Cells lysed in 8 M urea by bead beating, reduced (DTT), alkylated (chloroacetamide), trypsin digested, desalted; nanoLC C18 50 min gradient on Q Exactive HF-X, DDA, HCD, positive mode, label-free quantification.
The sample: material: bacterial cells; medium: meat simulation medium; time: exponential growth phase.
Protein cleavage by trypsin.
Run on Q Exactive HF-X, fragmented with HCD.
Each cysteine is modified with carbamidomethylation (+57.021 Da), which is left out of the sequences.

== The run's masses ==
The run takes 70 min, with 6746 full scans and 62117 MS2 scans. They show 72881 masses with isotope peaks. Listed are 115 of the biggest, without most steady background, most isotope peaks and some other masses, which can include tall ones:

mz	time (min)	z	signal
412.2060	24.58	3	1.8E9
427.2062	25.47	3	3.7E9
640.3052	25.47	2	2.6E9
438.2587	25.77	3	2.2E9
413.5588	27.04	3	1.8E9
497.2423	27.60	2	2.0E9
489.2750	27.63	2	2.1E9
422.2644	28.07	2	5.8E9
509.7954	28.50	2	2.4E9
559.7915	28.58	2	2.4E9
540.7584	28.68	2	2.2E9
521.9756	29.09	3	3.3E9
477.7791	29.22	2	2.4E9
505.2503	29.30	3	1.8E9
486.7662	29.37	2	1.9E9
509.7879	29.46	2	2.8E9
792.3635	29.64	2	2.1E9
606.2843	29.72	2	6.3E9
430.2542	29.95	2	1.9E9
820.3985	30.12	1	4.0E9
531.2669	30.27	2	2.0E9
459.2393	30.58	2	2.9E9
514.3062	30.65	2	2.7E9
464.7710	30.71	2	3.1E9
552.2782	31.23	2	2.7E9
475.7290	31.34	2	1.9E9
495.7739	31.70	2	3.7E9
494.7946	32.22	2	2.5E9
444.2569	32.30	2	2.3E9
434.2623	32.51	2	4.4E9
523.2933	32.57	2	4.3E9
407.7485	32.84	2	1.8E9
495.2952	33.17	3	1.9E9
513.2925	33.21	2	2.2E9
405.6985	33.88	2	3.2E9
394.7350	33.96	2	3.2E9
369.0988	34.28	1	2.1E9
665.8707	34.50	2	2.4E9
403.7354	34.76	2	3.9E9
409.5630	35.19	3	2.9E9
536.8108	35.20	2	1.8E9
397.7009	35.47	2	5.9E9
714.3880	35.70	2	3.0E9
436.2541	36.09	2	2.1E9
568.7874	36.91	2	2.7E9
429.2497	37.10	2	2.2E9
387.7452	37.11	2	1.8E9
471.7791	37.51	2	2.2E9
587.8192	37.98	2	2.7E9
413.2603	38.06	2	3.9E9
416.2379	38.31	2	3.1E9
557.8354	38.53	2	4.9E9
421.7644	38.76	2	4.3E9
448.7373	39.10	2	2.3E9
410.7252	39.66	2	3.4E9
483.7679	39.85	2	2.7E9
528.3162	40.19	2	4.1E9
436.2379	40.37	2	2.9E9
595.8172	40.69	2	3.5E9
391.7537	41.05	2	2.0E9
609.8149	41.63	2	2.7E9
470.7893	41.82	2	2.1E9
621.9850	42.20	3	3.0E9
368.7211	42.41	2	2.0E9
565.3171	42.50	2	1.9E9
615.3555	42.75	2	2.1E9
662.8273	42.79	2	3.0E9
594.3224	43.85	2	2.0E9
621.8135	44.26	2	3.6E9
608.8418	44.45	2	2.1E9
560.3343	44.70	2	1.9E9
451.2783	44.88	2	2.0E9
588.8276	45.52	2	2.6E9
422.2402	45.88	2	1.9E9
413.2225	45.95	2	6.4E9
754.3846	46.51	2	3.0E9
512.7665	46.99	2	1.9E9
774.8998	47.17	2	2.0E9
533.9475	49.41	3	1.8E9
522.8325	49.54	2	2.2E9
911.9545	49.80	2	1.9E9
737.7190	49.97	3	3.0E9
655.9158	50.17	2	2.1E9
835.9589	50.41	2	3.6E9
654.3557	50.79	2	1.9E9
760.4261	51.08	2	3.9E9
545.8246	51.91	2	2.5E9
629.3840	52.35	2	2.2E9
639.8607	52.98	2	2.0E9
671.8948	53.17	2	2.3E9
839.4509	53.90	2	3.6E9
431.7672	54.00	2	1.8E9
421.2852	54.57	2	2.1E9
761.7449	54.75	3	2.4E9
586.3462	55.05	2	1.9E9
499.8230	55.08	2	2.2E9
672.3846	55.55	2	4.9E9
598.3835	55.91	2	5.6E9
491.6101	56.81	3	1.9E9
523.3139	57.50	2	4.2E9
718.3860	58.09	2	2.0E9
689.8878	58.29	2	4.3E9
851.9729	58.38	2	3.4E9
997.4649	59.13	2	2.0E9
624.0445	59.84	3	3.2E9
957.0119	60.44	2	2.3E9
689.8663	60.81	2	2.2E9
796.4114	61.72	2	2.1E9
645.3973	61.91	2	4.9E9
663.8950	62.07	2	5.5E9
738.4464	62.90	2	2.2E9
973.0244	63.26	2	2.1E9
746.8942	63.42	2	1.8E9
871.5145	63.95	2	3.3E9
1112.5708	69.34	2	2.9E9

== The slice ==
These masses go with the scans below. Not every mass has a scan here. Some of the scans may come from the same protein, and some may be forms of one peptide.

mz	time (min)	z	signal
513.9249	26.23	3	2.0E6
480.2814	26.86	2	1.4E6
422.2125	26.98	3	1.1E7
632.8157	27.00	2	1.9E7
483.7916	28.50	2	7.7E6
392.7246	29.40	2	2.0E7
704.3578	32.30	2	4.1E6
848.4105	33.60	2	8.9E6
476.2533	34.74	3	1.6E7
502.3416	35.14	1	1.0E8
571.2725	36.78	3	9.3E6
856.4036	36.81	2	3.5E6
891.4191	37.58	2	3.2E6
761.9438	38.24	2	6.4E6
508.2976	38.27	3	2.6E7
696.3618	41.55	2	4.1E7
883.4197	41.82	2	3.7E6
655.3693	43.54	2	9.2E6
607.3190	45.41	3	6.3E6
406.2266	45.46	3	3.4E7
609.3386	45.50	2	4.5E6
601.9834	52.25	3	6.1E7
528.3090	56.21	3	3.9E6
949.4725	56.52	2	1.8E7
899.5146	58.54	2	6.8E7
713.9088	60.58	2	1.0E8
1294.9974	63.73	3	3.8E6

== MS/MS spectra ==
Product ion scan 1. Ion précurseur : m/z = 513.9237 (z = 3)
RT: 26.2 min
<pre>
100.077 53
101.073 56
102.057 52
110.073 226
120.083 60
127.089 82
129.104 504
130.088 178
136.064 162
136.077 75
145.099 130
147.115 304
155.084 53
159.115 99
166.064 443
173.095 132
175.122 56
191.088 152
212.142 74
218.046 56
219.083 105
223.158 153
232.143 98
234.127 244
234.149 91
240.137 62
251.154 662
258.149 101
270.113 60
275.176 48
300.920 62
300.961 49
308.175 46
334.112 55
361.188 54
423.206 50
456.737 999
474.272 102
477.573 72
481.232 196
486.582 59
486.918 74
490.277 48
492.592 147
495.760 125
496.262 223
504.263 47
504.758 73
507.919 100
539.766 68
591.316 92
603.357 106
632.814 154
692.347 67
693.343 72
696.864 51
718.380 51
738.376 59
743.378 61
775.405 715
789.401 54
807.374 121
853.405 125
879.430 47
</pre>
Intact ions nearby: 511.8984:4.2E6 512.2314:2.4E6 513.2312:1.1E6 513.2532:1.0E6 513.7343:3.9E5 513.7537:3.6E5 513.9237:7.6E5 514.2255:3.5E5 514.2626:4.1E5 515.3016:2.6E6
Leading candidate: M[+15.9949]KWETEKEEVSK
Confidence: good, 90%
Protein: Chaperone protein ClpB (clpB, A0A5F0MCG8)
Fragment ions:
E immonium: 102.057
y1-H2O: 129.104
y1-NH3: 130.088
y1: 147.115
b2-CH4SO: 212.142
y2: 234.149
precursor-CH4SO+++: 492.592
precursor-H2O+++: 507.919
y9++: 539.766
y5: 591.316
y10++: 632.814
y11++: 696.864
Likely interfering peptide: M[+15.9949]ADAM[+15.9949]IEGR/2 at m/z 513.23, with y1 175.122, b2 219.083, y2 232.143, b3 334.112, y3 361.188, y4 474.272, y6 692.347, y7 807.374

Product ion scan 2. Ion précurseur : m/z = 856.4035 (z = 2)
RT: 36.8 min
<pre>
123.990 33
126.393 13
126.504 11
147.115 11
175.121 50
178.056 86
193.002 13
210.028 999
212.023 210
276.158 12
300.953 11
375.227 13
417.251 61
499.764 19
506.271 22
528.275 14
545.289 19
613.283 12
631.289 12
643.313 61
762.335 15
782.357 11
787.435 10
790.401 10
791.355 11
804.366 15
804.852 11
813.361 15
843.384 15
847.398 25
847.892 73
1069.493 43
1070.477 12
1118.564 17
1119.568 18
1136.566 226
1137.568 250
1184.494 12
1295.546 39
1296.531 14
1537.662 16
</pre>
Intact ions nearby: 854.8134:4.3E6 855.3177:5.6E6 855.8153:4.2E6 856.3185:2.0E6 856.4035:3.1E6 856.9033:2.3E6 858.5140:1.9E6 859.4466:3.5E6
Leading candidate: RELEDAESSYDLER
Confidence: good, 90%
Protein: Chaperone protein ClpB (clpB, A0A5F0MCG8)
Fragment ions:
y1: 175.121
y3: 417.251
b4: 528.275
b5: 643.313
y6: 782.357
b7: 843.384
precursor-H2O++: 847.398
precursor-NH3++: 847.892
y9: 1069.493
y10: 1184.494
b11: 1295.546
y11-NH3: 1296.531
b13: 1537.662

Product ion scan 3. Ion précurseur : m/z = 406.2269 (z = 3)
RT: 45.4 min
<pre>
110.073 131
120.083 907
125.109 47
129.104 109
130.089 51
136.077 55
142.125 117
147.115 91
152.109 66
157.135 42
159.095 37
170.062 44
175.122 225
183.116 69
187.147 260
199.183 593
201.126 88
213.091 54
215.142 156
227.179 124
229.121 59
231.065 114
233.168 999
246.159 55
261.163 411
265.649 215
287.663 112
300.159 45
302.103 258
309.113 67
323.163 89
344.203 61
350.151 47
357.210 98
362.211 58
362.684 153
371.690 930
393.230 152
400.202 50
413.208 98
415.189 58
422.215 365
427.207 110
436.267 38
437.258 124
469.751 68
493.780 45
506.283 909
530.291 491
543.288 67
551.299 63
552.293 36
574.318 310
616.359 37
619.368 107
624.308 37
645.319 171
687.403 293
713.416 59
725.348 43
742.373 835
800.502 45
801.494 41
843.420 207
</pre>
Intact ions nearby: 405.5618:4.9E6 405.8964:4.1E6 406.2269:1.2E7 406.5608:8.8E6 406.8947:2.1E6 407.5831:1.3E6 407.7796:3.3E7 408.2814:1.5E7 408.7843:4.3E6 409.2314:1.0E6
Leading candidate: IFLTPDHFAR
Confidence: firm, 99%
Protein: Chaperone protein ClpB (clpB, A0A5F0MCG8)
Fragment ions:
H immonium: 110.073
F immonium: 120.083
y1: 175.122
internal-LT-CO: 187.147
internal-PD: 213.091
internal-LT: 215.142
a2: 233.168
y2: 246.159
b2: 261.163
y4++: 265.649
y5++: 323.163
internal-FLT-H2O: 344.203
internal-PDH: 350.151
internal-FLT: 362.211
y6-H2O++: 362.684
y6++: 371.690
y3: 393.230
y7-H2O++: 413.208
y7++: 422.215
y8-H2O++: 469.751
y4: 530.291
y9-H2O++: 543.288
y9++: 552.293
y5: 645.319
y6-NH3: 725.348
y6: 742.373
y7: 843.420
Likely interfering peptide: LDDAIIHYVR/3 at m/z 405.56, with b2 229.121, b4 415.189, y3 437.258, y4 574.318, y5 687.403

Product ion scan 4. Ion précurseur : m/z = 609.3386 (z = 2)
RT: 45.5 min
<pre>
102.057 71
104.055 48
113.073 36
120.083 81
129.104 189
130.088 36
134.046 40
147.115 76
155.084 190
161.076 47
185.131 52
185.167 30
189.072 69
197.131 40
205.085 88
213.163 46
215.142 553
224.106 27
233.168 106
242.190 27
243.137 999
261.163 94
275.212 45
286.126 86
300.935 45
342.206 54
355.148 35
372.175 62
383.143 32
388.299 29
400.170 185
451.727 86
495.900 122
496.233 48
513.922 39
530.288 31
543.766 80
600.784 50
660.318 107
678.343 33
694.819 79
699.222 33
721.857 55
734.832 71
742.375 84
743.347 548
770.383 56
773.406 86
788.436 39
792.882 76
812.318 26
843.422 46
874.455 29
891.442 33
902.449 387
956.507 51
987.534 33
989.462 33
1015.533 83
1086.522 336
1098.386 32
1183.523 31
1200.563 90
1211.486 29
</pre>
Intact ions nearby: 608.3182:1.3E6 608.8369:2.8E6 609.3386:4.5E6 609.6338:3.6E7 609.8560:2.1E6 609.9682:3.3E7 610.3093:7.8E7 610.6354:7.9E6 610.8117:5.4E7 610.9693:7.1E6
Leading candidate: IFLTPDHFAR at M+1
Confidence: tentative, 45%
Protein: Chaperone protein ClpB (clpB, A0A5F0MCG8), if the peptide is right
Fragment ions:
F immonium: 120.083
a2: 233.168
b2: 261.163
y4: 530.288
y6: 742.375
y7: 843.422
y8: 956.507

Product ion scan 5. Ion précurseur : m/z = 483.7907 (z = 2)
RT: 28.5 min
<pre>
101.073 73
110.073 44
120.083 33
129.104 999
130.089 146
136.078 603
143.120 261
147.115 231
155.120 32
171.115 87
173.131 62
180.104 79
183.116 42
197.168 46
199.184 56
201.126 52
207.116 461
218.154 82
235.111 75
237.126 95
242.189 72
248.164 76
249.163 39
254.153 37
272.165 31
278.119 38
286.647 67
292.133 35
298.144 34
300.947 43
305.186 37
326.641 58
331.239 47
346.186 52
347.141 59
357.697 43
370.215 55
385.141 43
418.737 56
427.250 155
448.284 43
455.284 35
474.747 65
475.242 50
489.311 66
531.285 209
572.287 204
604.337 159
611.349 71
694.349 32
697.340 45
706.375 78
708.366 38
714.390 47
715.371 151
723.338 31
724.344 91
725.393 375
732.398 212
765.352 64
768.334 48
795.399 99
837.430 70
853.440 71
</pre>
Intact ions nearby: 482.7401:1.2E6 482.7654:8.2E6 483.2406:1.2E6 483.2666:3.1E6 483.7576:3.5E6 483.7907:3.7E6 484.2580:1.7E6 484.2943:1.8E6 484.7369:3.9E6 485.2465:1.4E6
Leading candidate: LKNYSLTK
Confidence: firm, 99%
Protein: Chaperone protein ClpB (clpB, A0A5F0MCG8)
Fragment ions:
y1-H2O: 129.104
y1-NH3: 130.089
Y immonium: 136.078
y1: 147.115
b2: 242.189
y2: 248.164
y7-NH3++: 418.737
y7++: 427.250
y4: 448.284
y5: 611.349
y6-NH3: 708.366
y6: 725.393
Likely interfering peptide: AYQDSALAK/2 at m/z 483.76, with y2 218.154, b2 235.111, y3 331.239, y5 489.311, y6 604.337, y7 732.398

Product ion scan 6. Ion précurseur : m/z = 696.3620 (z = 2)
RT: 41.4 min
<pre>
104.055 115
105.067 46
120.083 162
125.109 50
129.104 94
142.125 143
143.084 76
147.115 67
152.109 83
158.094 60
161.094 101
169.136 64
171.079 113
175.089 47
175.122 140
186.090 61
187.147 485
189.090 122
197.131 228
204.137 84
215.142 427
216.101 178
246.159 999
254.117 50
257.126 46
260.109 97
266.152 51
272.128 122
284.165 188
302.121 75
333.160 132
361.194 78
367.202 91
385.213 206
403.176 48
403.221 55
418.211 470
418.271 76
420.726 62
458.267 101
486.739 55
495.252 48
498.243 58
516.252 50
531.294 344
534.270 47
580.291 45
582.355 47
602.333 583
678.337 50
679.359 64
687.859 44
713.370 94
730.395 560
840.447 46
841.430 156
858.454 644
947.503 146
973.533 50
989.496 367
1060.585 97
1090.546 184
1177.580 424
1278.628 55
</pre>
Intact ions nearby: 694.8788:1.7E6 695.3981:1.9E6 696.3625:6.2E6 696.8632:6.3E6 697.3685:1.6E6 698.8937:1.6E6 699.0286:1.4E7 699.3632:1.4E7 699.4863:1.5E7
Leading candidate: LTSTMQQALGDAR
Confidence: firm, 99%
Protein: Chaperone protein ClpB (clpB, A0A5F0MCG8)
Fragment ions:
M immonium: 104.055
y1-NH3: 158.094
internal-TS-CO: 161.094
internal-TS-H2O: 171.079
y1: 175.122
a2: 187.147
internal-TS: 189.090
b2-H2O: 197.131
b2: 215.142
y2: 246.159
internal-QQ: 257.126
internal-MQ: 260.109
b3-H2O: 284.165
b4-H2O: 385.213
b4: 403.221
y4: 418.211
y8-H2O++: 420.726
y9-NH3++: 486.739
y9++: 495.252
b5-H2O: 516.252
y5: 531.294
b5: 534.270
y11-H2O++: 580.291
y6: 602.333
y7-NH3: 713.370
y7: 730.395
y8-H2O: 840.447
y8-NH3: 841.430
y8: 858.454
y9: 989.496
y10: 1090.546
y11: 1177.580
y12: 1278.628

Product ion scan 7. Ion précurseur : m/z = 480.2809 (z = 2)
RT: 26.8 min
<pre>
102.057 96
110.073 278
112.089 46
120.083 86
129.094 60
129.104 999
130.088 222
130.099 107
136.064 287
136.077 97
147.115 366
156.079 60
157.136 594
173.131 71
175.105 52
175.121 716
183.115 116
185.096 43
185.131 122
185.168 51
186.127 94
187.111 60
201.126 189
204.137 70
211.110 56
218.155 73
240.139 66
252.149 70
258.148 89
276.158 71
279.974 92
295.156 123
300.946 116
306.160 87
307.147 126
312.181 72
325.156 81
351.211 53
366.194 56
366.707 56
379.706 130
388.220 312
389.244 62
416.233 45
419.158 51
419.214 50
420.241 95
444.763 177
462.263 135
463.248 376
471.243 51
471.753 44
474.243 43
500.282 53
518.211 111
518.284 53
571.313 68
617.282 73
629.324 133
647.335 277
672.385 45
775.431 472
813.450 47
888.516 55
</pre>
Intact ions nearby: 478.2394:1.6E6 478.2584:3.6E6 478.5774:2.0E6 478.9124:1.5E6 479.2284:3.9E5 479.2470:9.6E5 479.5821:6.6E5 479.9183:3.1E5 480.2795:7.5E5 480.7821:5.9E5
Leading candidate: ALKEEIEK
Confidence: firm, 98%
Protein: Chaperone protein ClpB (clpB, A0A5F0MCG8)
Fragment ions:
E immonium: 102.057
y1-H2O: 129.104
y1-NH3: 130.088
y1: 147.115
a2: 157.136
b2: 185.131
y2-H2O: 258.148
y2: 276.158
y6-NH3++: 379.706
y6++: 388.220
y3: 389.244
y7++: 444.763
y4-H2O: 500.282
y4: 518.284
b5: 571.313
y5-H2O: 629.324
y5: 647.335
y6: 775.431
b7: 813.450
y7: 888.516

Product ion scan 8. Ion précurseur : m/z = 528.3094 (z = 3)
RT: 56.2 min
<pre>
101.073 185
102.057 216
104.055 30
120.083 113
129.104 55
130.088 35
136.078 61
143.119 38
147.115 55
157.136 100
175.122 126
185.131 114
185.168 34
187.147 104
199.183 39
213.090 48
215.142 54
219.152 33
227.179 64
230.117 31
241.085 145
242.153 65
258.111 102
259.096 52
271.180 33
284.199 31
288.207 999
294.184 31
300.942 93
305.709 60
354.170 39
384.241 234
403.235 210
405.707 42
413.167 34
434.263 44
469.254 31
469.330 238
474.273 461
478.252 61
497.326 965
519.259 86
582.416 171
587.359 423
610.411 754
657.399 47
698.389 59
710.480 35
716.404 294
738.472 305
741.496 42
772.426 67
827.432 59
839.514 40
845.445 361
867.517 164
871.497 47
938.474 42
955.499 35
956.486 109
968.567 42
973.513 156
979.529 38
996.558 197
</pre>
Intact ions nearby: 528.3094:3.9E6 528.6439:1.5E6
Leading candidate: RLNLLQEELADLR
Confidence: firm, 99%
Protein: Chaperone protein ClpB (clpB, A0A5F0MCG8)
Fragment ions:
Q immonium: 101.073
E immonium: 102.057
internal-LA-CO: 157.136
y1: 175.122
internal-LA: 185.131
internal-LL-CO: 199.183
internal-LL: 227.179
internal-QE-CO: 230.117
internal-EE-H2O: 241.085
internal-LQ: 242.153
internal-QE: 258.111
internal-EE: 259.096
y2-NH3: 271.180
y2: 288.207
y5++: 294.184
b5++: 305.709
b3: 384.241
y3: 403.235
b7++: 434.263
a4: 469.330
y4: 474.273
y8-H2O++: 478.252
b4: 497.326
a5: 582.416
y5: 587.359
b5: 610.411
y6-H2O: 698.389
a6: 710.480
y6: 716.404
b6: 738.472
y7-H2O: 827.432
y7: 845.445
b7: 867.517
y8-H2O: 955.499
y8-NH3: 956.486
a8: 968.567
y8: 973.513
b8-NH3: 979.529
b8: 996.558

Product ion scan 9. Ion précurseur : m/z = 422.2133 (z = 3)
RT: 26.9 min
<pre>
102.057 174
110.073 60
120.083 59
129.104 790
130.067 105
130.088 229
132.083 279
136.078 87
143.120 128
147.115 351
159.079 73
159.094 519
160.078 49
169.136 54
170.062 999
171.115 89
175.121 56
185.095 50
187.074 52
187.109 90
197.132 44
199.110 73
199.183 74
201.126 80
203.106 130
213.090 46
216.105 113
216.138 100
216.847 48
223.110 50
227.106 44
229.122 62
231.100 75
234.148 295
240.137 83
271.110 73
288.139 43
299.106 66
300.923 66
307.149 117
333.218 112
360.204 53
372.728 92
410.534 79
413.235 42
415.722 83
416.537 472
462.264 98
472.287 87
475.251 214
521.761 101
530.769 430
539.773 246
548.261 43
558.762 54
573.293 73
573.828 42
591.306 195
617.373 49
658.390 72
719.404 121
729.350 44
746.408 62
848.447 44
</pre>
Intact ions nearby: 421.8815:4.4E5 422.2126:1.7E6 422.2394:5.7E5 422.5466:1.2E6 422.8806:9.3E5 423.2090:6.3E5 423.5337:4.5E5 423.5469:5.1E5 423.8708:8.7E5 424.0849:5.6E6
Against scan 1, the neutral mass is about 275.13 Da lighter. Shared peaks include scan 1's y1, y2, y5 and y9++.
Leading candidate: WETEKEEVSK
Confidence: firm, 99%
Protein: Chaperone protein ClpB (clpB, A0A5F0MCG8)
Fragment ions:
E immonium: 102.057
y1-H2O: 129.104
y1-NH3: 130.088
y1: 147.115
W immonium: 159.094
internal-VS: 187.109
internal-EV-CO: 201.126
internal-ET-CO: 203.106
internal-ET-H2O: 213.090
y2-H2O: 216.138
internal-EV: 229.122
internal-ET: 231.100
y2: 234.148
a2: 288.139
y3: 333.218
y6++: 360.204
y7-H2O++: 415.722
precursor-NH3+++: 416.537
y4: 462.264
y8++: 475.251
y9-H2O++: 530.769
y9++: 539.773
y5-H2O: 573.293
y5: 591.306
y6: 719.404
y7: 848.447

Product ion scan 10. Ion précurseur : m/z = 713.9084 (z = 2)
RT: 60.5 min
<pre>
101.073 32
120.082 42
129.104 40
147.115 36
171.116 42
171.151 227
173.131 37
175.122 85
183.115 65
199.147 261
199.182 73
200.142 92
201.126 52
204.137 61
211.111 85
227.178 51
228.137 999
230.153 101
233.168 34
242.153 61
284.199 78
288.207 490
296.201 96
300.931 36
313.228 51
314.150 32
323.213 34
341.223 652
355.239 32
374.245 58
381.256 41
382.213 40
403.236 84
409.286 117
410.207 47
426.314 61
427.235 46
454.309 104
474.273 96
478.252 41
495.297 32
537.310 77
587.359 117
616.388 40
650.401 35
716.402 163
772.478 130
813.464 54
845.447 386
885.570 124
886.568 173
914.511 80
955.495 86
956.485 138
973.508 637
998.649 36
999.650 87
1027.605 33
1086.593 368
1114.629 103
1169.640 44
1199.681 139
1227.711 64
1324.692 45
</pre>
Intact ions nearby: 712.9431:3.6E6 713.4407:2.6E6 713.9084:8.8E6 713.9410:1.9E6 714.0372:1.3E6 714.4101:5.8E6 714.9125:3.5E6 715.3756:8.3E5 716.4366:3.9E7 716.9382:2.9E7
Relative to scan 8, this peptide measures about 156.10 Da lighter. Recurring here: that scan's y1, y2, y3, y4, y5, y6, y7 and y8. Moved by the same mass: scan 8's b3 to 228.137 (b2 here), b4 to 341.223 (b3 here), b5 to 454.309 (b4 here).
Leading candidate: LNLLQEELADLR
Confidence: firm, 99%
Protein: Chaperone protein ClpB (clpB, A0A5F0MCG8)
Fragment ions:
Q immonium: 101.073
y1: 175.122
internal-LL-CO: 199.182
a2: 200.142
b2-NH3: 211.111
internal-LL: 227.178
b2: 228.137
internal-LQ: 242.153
y2: 288.207
a3: 313.228
b3-H2O: 323.213
b3: 341.223
internal-LLQ: 355.239
y3: 403.236
a4: 426.314
b4: 454.309
y4: 474.273
y8-H2O++: 478.252
y5: 587.359
y6: 716.402
y7: 845.447
y8-H2O: 955.495
y8-NH3: 956.485
y8: 973.508
y9: 1086.593
y10: 1199.681
Likely interfering peptide: VVISLTYIYGIGK/2 at m/z 713.43, with y1 147.115, b2 199.147, y2 204.137, y4 374.245, y5 537.310, y7 813.464, y8 914.511, y10 1114.629, y11 1227.711

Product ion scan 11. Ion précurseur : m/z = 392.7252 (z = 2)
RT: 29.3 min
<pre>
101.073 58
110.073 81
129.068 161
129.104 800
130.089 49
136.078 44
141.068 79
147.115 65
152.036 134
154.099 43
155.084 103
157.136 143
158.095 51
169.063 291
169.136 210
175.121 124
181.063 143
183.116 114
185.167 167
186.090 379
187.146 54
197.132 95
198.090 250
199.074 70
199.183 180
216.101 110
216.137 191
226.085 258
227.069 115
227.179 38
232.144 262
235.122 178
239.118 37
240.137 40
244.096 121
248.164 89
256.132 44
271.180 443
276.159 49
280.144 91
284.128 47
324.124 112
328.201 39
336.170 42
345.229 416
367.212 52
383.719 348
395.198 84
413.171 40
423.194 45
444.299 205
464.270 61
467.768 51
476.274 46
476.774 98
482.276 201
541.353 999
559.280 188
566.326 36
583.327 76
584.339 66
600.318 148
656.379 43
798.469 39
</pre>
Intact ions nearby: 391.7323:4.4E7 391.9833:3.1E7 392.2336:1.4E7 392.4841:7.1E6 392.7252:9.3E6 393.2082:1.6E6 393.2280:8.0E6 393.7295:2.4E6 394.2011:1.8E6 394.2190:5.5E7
Leading candidate: QDPVIGR
Confidence: firm, 99%
Protein: Chaperone protein ClpB (clpB, A0A5F0MCG8)
Fragment ions:
a1: 101.073
y1-NH3: 158.095
y1: 175.121
a2: 216.101
b2-H2O: 226.085
b2-NH3: 227.069
y2: 232.144
b2: 244.096
y5++: 271.180
b3-NH3: 324.124
y3-NH3: 328.201
y3: 345.229
precursor-H2O++: 383.719
b4-NH3: 423.194
y4: 444.299
y5: 541.353
y6: 656.379

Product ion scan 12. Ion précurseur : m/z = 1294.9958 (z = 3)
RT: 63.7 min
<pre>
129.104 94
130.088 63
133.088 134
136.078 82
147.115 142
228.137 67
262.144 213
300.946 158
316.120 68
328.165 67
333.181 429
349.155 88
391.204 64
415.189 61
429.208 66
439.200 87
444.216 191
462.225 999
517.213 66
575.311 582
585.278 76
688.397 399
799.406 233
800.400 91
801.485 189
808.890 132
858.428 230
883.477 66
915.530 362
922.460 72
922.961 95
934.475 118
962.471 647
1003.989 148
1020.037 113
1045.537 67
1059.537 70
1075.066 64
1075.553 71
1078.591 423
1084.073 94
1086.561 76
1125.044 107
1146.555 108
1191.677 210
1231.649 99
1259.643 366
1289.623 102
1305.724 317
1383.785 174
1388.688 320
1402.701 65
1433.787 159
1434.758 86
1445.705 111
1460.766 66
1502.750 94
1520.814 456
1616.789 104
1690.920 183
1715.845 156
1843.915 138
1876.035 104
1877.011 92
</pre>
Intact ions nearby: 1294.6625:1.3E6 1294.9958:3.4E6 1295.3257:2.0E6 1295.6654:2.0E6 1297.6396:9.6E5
Leading candidate: VDAELDRYPSIEGGNVQYGQGLSQNLYNLLIEADK at M+1
Confidence: firm, 99%
Protein: Chaperone protein ClpB (clpB, A0A5F0MCG8)
Fragment ions:
y1-H2O: 129.104
y1-NH3: 130.088
Y immonium: 136.078
y1: 147.115
internal-VQ: 228.137
y2: 262.144
internal-DAE: 316.120
internal-GGNV: 328.165
y3: 333.181
internal-QYG: 349.155
b7-H2O++: 391.204
b4: 415.189
y4-H2O: 444.216
y4: 462.225
y5: 575.311
y6: 688.397
b7: 799.406
y7: 801.485
b15++: 808.890
b16++: 858.428
y8: 915.530
b17++: 922.460
b17++ isotope: 922.961
a8: 934.475
b8: 962.471
b18++: 1003.989
y18++: 1020.037
y19-H2O++: 1075.066
y19-NH3++: 1075.553
y9: 1078.591
y19++: 1084.073
b21++: 1125.044
b10: 1146.555
y10: 1191.677
a11: 1231.649
b11: 1259.643
y11: 1305.724
b12: 1388.688
b26++: 1402.701
y12: 1433.787
b13: 1445.705
y27++: 1460.766
y13: 1520.814
b15: 1616.789
y15: 1690.920
b16: 1715.845
b17: 1843.915

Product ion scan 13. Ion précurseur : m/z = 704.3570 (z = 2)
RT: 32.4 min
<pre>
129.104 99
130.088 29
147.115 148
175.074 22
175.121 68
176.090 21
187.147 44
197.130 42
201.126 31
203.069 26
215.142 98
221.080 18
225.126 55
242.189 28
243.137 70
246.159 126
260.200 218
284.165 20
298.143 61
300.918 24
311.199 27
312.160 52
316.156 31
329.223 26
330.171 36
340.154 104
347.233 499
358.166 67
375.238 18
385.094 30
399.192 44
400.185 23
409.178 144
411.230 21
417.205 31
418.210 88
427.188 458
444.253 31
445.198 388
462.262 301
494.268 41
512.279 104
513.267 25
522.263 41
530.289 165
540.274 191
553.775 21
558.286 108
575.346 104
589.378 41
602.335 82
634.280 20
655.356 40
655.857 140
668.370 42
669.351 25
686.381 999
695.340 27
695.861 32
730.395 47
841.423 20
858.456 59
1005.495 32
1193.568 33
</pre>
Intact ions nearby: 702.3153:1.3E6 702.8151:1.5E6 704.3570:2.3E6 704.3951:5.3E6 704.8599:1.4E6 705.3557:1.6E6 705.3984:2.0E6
Relative to scan 6, the neutral mass is about 15.99 Da heavier. Shared peaks include that scan's b2, y1, y2, y4, y6, y7 and y8. Shifted by that mass: scan 6's y9 to 1005.495, y11 to 1193.568.
Leading candidate: LTSTM[+15.9949]QQALGDAR
Confidence: good, 90%
Protein: Chaperone protein ClpB (clpB, A0A5F0MCG8)
Fragment ions:
y1: 175.121
a2: 187.147
b2-H2O: 197.130
b2: 215.142
y2: 246.159
b3-H2O: 284.165
y4: 418.210
y10++: 553.775
y6: 602.335
y7: 730.395
y8-NH3: 841.423
y8: 858.456
y9: 1005.495
y11: 1193.568

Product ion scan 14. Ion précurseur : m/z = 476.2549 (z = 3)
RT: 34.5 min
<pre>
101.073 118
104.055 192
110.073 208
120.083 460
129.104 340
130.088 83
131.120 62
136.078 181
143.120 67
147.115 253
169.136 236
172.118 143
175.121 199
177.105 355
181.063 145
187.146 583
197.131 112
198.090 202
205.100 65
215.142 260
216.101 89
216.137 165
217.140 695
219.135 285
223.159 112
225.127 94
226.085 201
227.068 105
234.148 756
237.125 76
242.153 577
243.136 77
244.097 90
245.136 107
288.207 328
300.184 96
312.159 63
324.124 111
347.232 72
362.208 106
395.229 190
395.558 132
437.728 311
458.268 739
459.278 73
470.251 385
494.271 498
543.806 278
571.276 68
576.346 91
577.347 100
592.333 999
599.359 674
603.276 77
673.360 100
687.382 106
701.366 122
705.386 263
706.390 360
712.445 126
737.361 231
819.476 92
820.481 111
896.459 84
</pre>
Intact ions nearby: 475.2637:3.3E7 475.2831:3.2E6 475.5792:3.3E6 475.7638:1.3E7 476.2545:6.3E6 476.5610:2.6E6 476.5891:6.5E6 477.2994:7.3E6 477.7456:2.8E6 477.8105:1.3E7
Relative to scan 11, this peptide measures about 642.31 Da heavier. Shared peaks include scan 11's b2 and y1. Moved by the same mass, divided by the ion's charge: that scan's y5++ to 592.333 (y10++ here).
Leading candidate: QDPVIGRDEEIR
Confidence: firm, 99%
Protein: Chaperone protein ClpB (clpB, A0A5F0MCG8)
Fragment ions:
a1: 101.073
y1: 175.121
a2: 216.101
b2-H2O: 226.085
b2-NH3: 227.068
b2: 244.097
y2: 288.207
internal-DPV: 312.159
b3-NH3: 324.124
y7++: 437.728
precursor-H2O+++: 470.251
y8++: 494.271
y9++: 543.806
y10++: 592.333

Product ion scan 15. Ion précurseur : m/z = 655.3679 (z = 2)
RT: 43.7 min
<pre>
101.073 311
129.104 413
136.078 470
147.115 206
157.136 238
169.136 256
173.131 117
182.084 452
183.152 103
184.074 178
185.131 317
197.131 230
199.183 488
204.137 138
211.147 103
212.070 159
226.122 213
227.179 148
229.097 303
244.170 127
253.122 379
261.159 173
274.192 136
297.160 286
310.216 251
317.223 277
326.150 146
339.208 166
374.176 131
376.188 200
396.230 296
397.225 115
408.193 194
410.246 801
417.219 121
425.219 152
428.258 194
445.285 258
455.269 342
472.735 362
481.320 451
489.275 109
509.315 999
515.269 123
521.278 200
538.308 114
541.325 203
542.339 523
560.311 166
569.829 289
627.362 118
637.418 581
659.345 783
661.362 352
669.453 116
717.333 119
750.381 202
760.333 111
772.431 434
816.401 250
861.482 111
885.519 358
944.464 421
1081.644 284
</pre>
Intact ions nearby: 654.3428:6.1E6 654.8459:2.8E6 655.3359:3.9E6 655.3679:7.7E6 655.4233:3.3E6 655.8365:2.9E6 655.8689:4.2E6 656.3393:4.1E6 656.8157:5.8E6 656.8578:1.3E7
Leading candidate: NNPVLIGEP[+15.9949]GVGK
Confidence: fair, 70%
Protein: Chaperone protein ClpB (clpB, A0A5F0MCG8), if the peptide is right
Fragment ions:
y1-H2O: 129.104
y1: 147.115
y2: 204.137
b2-NH3: 212.070
b2: 229.097
internal-PVL: 310.216
b3: 326.150
a4: 397.225
b4-NH3: 408.193
b4: 425.219
b5-NH3: 521.278
b5: 538.308
y11++: 541.325
y7: 659.345
y8: 772.431
y9: 885.519
y11: 1081.644

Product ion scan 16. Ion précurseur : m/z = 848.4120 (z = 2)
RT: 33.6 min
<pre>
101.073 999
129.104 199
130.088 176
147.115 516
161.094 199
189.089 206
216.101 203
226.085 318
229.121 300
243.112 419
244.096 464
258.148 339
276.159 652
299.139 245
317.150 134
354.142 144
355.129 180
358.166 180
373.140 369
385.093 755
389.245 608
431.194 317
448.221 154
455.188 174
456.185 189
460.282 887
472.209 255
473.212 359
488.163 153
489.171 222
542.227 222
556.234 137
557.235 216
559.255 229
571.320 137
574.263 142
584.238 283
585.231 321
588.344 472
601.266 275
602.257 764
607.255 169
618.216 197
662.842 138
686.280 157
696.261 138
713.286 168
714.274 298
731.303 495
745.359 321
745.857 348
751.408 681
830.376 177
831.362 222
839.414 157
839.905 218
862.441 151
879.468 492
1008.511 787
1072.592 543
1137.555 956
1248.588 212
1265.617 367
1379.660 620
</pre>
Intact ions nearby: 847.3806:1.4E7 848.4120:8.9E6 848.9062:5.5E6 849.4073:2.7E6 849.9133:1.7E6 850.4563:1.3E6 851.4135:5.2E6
Leading candidate: TSQNQEEQYQALEK
Confidence: firm, 99%
Protein: Chaperone protein ClpB (clpB, A0A5F0MCG8)
Fragment ions:
Q immonium: 101.073
y1-H2O: 129.104
y1-NH3: 130.088
y1: 147.115
a2: 161.094
b2: 189.089
internal-SQ: 216.101
internal-QN: 243.112
y2-H2O: 258.148
y2: 276.159
b3-H2O: 299.139
b3: 317.150
y3: 389.245
b4: 431.194
y4: 460.282
b5-NH3: 542.227
b5: 559.255
y5-NH3: 571.320
y5: 588.344
y12-H2O++: 745.359
y12-NH3++: 745.857
y6: 751.408
y7-NH3: 862.441
y7: 879.468
y8: 1008.511
y9: 1137.555
y10-NH3: 1248.588
y10: 1265.617
y11: 1379.660

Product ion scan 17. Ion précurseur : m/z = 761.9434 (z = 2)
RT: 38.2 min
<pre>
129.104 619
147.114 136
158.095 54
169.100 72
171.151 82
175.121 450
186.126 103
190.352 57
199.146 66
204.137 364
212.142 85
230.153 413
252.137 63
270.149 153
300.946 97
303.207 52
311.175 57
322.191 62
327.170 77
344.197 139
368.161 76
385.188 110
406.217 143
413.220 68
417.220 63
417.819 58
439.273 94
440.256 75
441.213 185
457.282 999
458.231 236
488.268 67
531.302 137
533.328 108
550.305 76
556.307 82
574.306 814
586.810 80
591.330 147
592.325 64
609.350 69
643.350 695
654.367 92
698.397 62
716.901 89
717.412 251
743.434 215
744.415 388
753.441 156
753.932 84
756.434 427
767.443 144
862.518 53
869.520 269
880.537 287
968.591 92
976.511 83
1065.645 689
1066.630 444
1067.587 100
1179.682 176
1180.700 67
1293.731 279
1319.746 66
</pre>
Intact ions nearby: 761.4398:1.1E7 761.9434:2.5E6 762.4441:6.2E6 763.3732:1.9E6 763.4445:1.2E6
Leading candidate: TKNNPVLIGEPGVGK
Confidence: firm, 99%
Protein: Chaperone protein ClpB (clpB, A0A5F0MCG8)
Fragment ions:
y1-H2O: 129.104
y1: 147.114
y2-H2O: 186.126
y2: 204.137
b2-H2O: 212.142
b2: 230.153
y3: 303.207
internal-NPV: 311.175
b3-NH3: 327.170
b3: 344.197
y5-NH3: 440.256
b4-NH3: 441.213
y5: 457.282
y11++: 533.328
y7: 643.350
b6: 654.367
y8: 756.434
b7: 767.443
b8-H2O: 862.518
y9: 869.520
b8: 880.537
y10: 968.591
y11: 1065.645
y12: 1179.682
y13: 1293.731
b13: 1319.746

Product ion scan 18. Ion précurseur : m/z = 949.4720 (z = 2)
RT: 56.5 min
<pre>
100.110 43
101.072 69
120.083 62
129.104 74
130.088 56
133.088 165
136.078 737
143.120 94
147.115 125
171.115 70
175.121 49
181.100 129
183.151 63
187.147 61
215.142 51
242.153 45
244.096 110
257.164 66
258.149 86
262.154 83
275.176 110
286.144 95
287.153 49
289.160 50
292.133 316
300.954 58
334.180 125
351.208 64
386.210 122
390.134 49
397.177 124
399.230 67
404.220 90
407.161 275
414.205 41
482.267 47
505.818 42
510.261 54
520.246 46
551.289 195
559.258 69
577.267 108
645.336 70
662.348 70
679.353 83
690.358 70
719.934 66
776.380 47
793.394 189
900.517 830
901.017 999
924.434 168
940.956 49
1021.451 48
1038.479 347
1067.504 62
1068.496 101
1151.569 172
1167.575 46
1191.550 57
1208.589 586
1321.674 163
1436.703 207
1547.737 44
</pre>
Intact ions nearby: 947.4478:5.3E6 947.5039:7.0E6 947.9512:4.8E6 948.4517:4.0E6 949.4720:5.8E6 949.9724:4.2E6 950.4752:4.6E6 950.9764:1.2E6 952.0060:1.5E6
Leading candidate: GLYQDLGLNMNQFEQK
Confidence: firm, 99%
Protein: Chaperone protein ClpB (clpB, A0A5F0MCG8)
Fragment ions:
Q immonium: 101.072
F immonium: 120.083
y1-H2O: 129.104
y1-NH3: 130.088
Y immonium: 136.078
a2: 143.120
y1: 147.115
b2: 171.115
internal-QD: 244.096
y2-H2O: 257.164
y2-NH3: 258.149
y2: 275.176
internal-DLG: 286.144
internal-YQ: 292.133
b3: 334.180
y3-H2O: 386.210
internal-DLGL: 399.230
y3: 404.220
internal-YQD: 407.161
internal-QDLG: 414.205
internal-LYQD: 520.246
y4: 551.289
b5-H2O: 559.258
b5: 577.267
y5: 679.353
b6: 690.358
y6: 793.394
y7: 924.434
precursor-NH3++: 940.956
y8-NH3: 1021.451
y8: 1038.479
y9: 1151.569
y10: 1208.589
y11: 1321.674
y12: 1436.703
y13-NH3: 1547.737

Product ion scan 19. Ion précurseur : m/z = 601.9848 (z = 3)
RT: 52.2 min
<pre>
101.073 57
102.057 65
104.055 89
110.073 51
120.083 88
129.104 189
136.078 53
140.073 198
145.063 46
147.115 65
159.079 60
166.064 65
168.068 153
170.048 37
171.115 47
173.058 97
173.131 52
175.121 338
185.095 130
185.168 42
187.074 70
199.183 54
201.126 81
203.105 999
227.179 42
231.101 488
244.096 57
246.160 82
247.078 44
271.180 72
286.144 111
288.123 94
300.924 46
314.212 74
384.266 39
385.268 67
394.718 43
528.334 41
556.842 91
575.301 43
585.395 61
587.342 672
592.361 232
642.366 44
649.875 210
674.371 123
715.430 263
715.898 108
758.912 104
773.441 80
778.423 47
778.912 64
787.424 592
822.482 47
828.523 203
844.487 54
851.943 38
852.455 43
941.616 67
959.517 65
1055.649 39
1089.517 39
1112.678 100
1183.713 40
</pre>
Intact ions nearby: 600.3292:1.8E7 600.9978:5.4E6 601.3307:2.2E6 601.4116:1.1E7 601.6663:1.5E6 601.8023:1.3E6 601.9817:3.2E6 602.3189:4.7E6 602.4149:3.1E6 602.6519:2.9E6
Leading candidate: TEGSMDAGNLLKPMLAR
Confidence: firm, 99%
Protein: Chaperone protein ClpB (clpB, A0A5F0MCG8)
Fragment ions:
E immonium: 102.057
M immonium: 104.055
internal-GS: 145.063
internal-EG-CO: 159.079
y1: 175.121
internal-EG: 187.074
internal-LL-CO: 199.183
a2: 203.105
internal-LL: 227.179
b2: 231.101
internal-DAG: 244.096
y2: 246.160
internal-MD: 247.078
b3: 288.123
y9++: 528.334
y10++: 556.842
y5: 587.342
y11++: 592.361
y12++: 649.875
y14++: 758.912
y15-H2O++: 778.423
y15-NH3++: 778.912
y15++: 787.424
y7: 828.523
y16++: 851.943
y8: 941.616
y9: 1055.649
y10: 1112.678
y11: 1183.713

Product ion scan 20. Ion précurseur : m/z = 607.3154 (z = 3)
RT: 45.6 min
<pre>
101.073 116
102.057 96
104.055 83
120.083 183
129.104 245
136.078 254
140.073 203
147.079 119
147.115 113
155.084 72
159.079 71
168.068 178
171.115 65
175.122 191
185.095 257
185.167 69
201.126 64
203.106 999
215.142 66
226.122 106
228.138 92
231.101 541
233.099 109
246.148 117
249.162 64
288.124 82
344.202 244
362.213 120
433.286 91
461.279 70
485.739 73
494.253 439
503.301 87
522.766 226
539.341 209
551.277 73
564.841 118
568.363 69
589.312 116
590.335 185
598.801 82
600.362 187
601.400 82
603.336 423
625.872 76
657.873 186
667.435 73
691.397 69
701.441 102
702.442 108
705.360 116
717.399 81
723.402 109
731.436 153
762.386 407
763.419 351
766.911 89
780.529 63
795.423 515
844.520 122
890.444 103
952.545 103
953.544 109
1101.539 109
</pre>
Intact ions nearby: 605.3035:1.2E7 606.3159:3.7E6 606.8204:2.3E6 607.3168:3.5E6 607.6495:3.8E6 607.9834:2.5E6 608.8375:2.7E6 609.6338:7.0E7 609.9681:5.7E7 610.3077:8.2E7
Compared with scan 19, this peptide measures about 15.99 Da heavier. Shared peaks include that scan's b2, b3 and y1. Shifted by that mass, divided by the ion's charge: that scan's y5 to 603.336, y7 to 844.520, y10++ to 564.841, y11++ to 600.362, y12++ to 657.873.
Leading candidate: TEGSMDAGNLLKPM[+15.9949]LAR
Confidence: firm, 99%
Protein: Chaperone protein ClpB (clpB, A0A5F0MCG8)
Fragment ions:
E immonium: 102.057
M immonium: 104.055
y1: 175.122
a2: 203.106
b2: 231.101
b3: 288.124
y5-CH4SO: 539.341
y10++: 564.841
y11-CH4SO++: 568.363
y11++: 600.362
y5: 603.336
y12-CH4SO++: 625.872
y12++: 657.873
y6-CH4SO: 667.435
y13-CH4SO++: 691.397
y13++: 723.402
y6: 731.436
y15-CH4SO++: 763.419
y14++: 766.911
y15++: 795.423
y7: 844.520

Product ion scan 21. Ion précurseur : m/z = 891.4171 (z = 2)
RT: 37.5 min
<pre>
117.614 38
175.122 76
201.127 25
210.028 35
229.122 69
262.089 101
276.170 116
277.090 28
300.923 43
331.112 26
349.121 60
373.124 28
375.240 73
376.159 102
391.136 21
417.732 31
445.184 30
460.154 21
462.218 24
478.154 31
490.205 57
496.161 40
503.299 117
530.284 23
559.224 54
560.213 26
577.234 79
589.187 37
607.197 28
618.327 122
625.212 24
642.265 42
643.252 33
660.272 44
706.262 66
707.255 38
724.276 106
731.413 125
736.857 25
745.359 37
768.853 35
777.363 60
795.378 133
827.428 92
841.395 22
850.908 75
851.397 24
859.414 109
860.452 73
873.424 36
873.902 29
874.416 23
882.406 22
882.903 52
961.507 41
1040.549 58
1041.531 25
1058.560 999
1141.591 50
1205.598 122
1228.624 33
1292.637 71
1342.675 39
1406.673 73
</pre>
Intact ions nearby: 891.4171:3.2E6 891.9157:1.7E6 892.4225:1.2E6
Leading candidate: VEM[+15.9949]NSM[+15.9949]PTELDQVTR
Confidence: firm, 99%
Protein: Chaperone protein ClpB (clpB, A0A5F0MCG8)
Fragment ions:
y1: 175.122
a2: 201.127
b2: 229.122
internal-M[+15.9949]N: 262.089
y2: 276.170
internal-EM[+15.9949]: 277.090
internal-M[+15.9949]NS-H2O: 331.112
internal-M[+15.9949]NS: 349.121
internal-EM[+15.9949]N-H2O: 373.124
y3: 375.240
b3: 376.159
internal-EM[+15.9949]N: 391.136
b4: 490.205
internal-M[+15.9949]NSM[+15.9949]: 496.161
y4: 503.299
b5-H2O: 559.224
b5-NH3: 560.213
b5: 577.234
y5: 618.327
b6-CH4SO: 660.272
b6-H2O: 706.262
b6: 724.276
y6: 731.413
y13-CH4SO++: 745.359
y13-NH3++: 768.853
y13++: 777.363
precursor-CH4SO++: 859.414
y7: 860.452
precursor-H2O++: 882.406
precursor-NH3++: 882.903
y8: 961.507
y9-H2O: 1040.549
y9-NH3: 1041.531
y9: 1058.560
y10-CH4SO: 1141.591
y10: 1205.598
y11-CH4SO: 1228.624
y11: 1292.637
y12-CH4SO: 1342.675
y12: 1406.673

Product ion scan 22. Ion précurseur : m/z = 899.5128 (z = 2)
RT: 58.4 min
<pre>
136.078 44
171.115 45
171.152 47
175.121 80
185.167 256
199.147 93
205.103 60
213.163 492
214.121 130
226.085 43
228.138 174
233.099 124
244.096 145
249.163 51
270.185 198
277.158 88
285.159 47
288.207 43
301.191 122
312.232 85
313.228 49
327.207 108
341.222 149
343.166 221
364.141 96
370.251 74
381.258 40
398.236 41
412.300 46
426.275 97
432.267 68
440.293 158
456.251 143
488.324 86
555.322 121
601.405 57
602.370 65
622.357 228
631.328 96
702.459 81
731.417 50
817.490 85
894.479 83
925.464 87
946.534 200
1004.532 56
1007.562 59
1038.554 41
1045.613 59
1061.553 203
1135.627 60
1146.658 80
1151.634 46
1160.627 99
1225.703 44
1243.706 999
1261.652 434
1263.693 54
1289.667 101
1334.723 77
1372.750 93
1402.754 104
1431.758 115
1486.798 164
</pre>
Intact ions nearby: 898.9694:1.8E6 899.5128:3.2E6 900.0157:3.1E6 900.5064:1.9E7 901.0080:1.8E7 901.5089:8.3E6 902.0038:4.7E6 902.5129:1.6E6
Leading candidate: VLVNEPTVEDTISILR
Confidence: firm, 99%
Protein: Chaperone protein ClpB (clpB, A0A5F0MCG8)
Fragment ions:
y1: 175.121
a2: 185.167
b2: 213.163
internal-VN: 214.121
internal-NE-H2O: 226.085
internal-NE: 244.096
y2: 288.207
b3: 312.232
internal-LVN: 327.207
internal-VNE: 343.166
b4: 426.275
internal-LVNE: 456.251
y4: 488.324
b5: 555.322
y11++: 622.357
y6: 702.459
y7: 817.490
y8: 946.534
y9: 1045.613
y10: 1146.658
y11-H2O: 1225.703
y11: 1243.706
y12: 1372.750
y13: 1486.798
Likely interfering peptide: TMMVAQQLYEGISLGR/2 at m/z 898.97, with b2 233.099, b3 364.141, y6 602.370, y7 731.417, y8 894.479, y9 1007.562, y10 1135.627, y11 1263.693, y12 1334.723

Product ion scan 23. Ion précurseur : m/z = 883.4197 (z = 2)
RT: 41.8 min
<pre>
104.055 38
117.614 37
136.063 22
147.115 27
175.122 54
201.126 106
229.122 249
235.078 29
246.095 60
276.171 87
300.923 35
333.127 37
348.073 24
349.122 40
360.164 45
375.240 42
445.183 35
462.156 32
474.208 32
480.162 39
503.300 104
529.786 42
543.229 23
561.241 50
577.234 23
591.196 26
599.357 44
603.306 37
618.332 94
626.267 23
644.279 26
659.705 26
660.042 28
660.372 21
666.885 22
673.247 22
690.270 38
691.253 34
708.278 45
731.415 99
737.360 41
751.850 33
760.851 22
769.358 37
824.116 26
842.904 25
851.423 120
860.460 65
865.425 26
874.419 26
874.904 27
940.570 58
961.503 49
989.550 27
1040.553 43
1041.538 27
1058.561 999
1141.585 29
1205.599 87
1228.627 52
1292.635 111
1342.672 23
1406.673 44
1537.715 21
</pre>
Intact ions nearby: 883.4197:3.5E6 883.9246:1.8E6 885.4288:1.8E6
Against scan 21, the neutral mass is about 15.99 Da lighter. Shared peaks include scan 21's y5, y6, y7, y8, y9, y10, y11 and y12. Shifted by that mass, divided by the ion's charge: scan 21's b3 to 360.164, b4 to 474.208, b5 to 561.241, b6 to 708.278, y13++ to 769.358.
Leading candidate: VEMNSM[+15.9949]PTELDQVTR
Confidence: firm, 99%
Protein: Chaperone protein ClpB (clpB, A0A5F0MCG8)
Fragment ions:
M immonium: 104.055
y1: 175.122
a2: 201.126
b2: 229.122
internal-SM[+15.9949]: 235.078
internal-MN: 246.095
y2: 276.171
internal-MNS: 333.127
internal-NSM[+15.9949]: 349.122
b3: 360.164
y3: 375.240
b4: 474.208
internal-MNSM[+15.9949]: 480.162
y4: 503.300
y9++: 529.786
b5-H2O: 543.229
b5: 561.241
y10++: 603.306
y5: 618.332
b6-CH4SO: 644.279
b6-H2O: 690.270
b6-NH3: 691.253
b6: 708.278
y6: 731.415
y13-CH4SO++: 737.360
y13-NH3++: 760.851
y13++: 769.358
precursor-CH4SO++: 851.423
y7: 860.460
precursor-H2O++: 874.419
precursor-NH3++: 874.904
y8: 961.503
y9-H2O: 1040.553
y9-NH3: 1041.538
y9: 1058.561
y10: 1205.599
y11-CH4SO: 1228.627
y11: 1292.635
y12-CH4SO: 1342.672
y12: 1406.673
y13: 1537.715

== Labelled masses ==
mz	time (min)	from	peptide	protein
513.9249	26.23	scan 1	M[+15.9949]KWETEKEEVSK	clpB
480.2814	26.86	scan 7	ALKEEIEK	clpB
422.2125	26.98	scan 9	WETEKEEVSK	clpB
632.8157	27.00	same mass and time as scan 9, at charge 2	WETEKEEVSK	clpB
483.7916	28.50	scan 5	LKNYSLTK	clpB
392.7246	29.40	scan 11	QDPVIGR	clpB
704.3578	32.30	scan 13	LTSTM[+15.9949]QQALGDAR	clpB
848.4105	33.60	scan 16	TSQNQEEQYQALEK	clpB
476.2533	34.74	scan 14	QDPVIGRDEEIR	clpB
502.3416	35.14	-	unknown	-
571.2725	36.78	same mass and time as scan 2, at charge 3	RELEDAESSYDLER	clpB
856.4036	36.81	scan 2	RELEDAESSYDLER	clpB
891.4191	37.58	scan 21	VEM[+15.9949]NSM[+15.9949]PTELDQVTR	clpB
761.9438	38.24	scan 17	TKNNPVLIGEPGVGK	clpB
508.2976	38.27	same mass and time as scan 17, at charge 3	TKNNPVLIGEPGVGK	clpB
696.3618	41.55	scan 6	LTSTMQQALGDAR	clpB
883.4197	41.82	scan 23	VEMNSM[+15.9949]PTELDQVTR	clpB
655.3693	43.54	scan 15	NNPVLIGEP[+15.9949]GVGK (uncertain)	clpB, if the peptide is right
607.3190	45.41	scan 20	TEGSMDAGNLLKPM[+15.9949]LAR	clpB
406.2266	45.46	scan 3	IFLTPDHFAR	clpB
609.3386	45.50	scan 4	IFLTPDHFAR at M+1 (only a guess)	clpB, if the peptide is right
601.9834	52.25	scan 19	TEGSMDAGNLLKPMLAR	clpB
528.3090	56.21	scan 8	RLNLLQEELADLR	clpB
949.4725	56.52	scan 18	GLYQDLGLNMNQFEQK	clpB
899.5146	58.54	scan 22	VLVNEPTVEDTISILR	clpB
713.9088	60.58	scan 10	LNLLQEELADLR	clpB
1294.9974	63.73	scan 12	VDAELDRYPSIEGGNVQYGQGLSQNLYNLLIEADK at M+1	clpB

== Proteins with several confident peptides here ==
- Scans 1, 2, 3, 5, 6, 7, 8, 9, 10, 11, 12, 13, 14, 16, 17, 18, 19, 20, 21, 22 and 23: 18 peptides of Chaperone protein ClpB (clpB, A0A5F0MCG8). These scans cover residues 6-18, 37-97, 119-126, 137-144, 152-165, 179-190, 200-214, 291-307, 338-353, 405-419, 442-454, 462-473 and 486-499 of its 877 residues. Scans 4 and 15 may belong here too.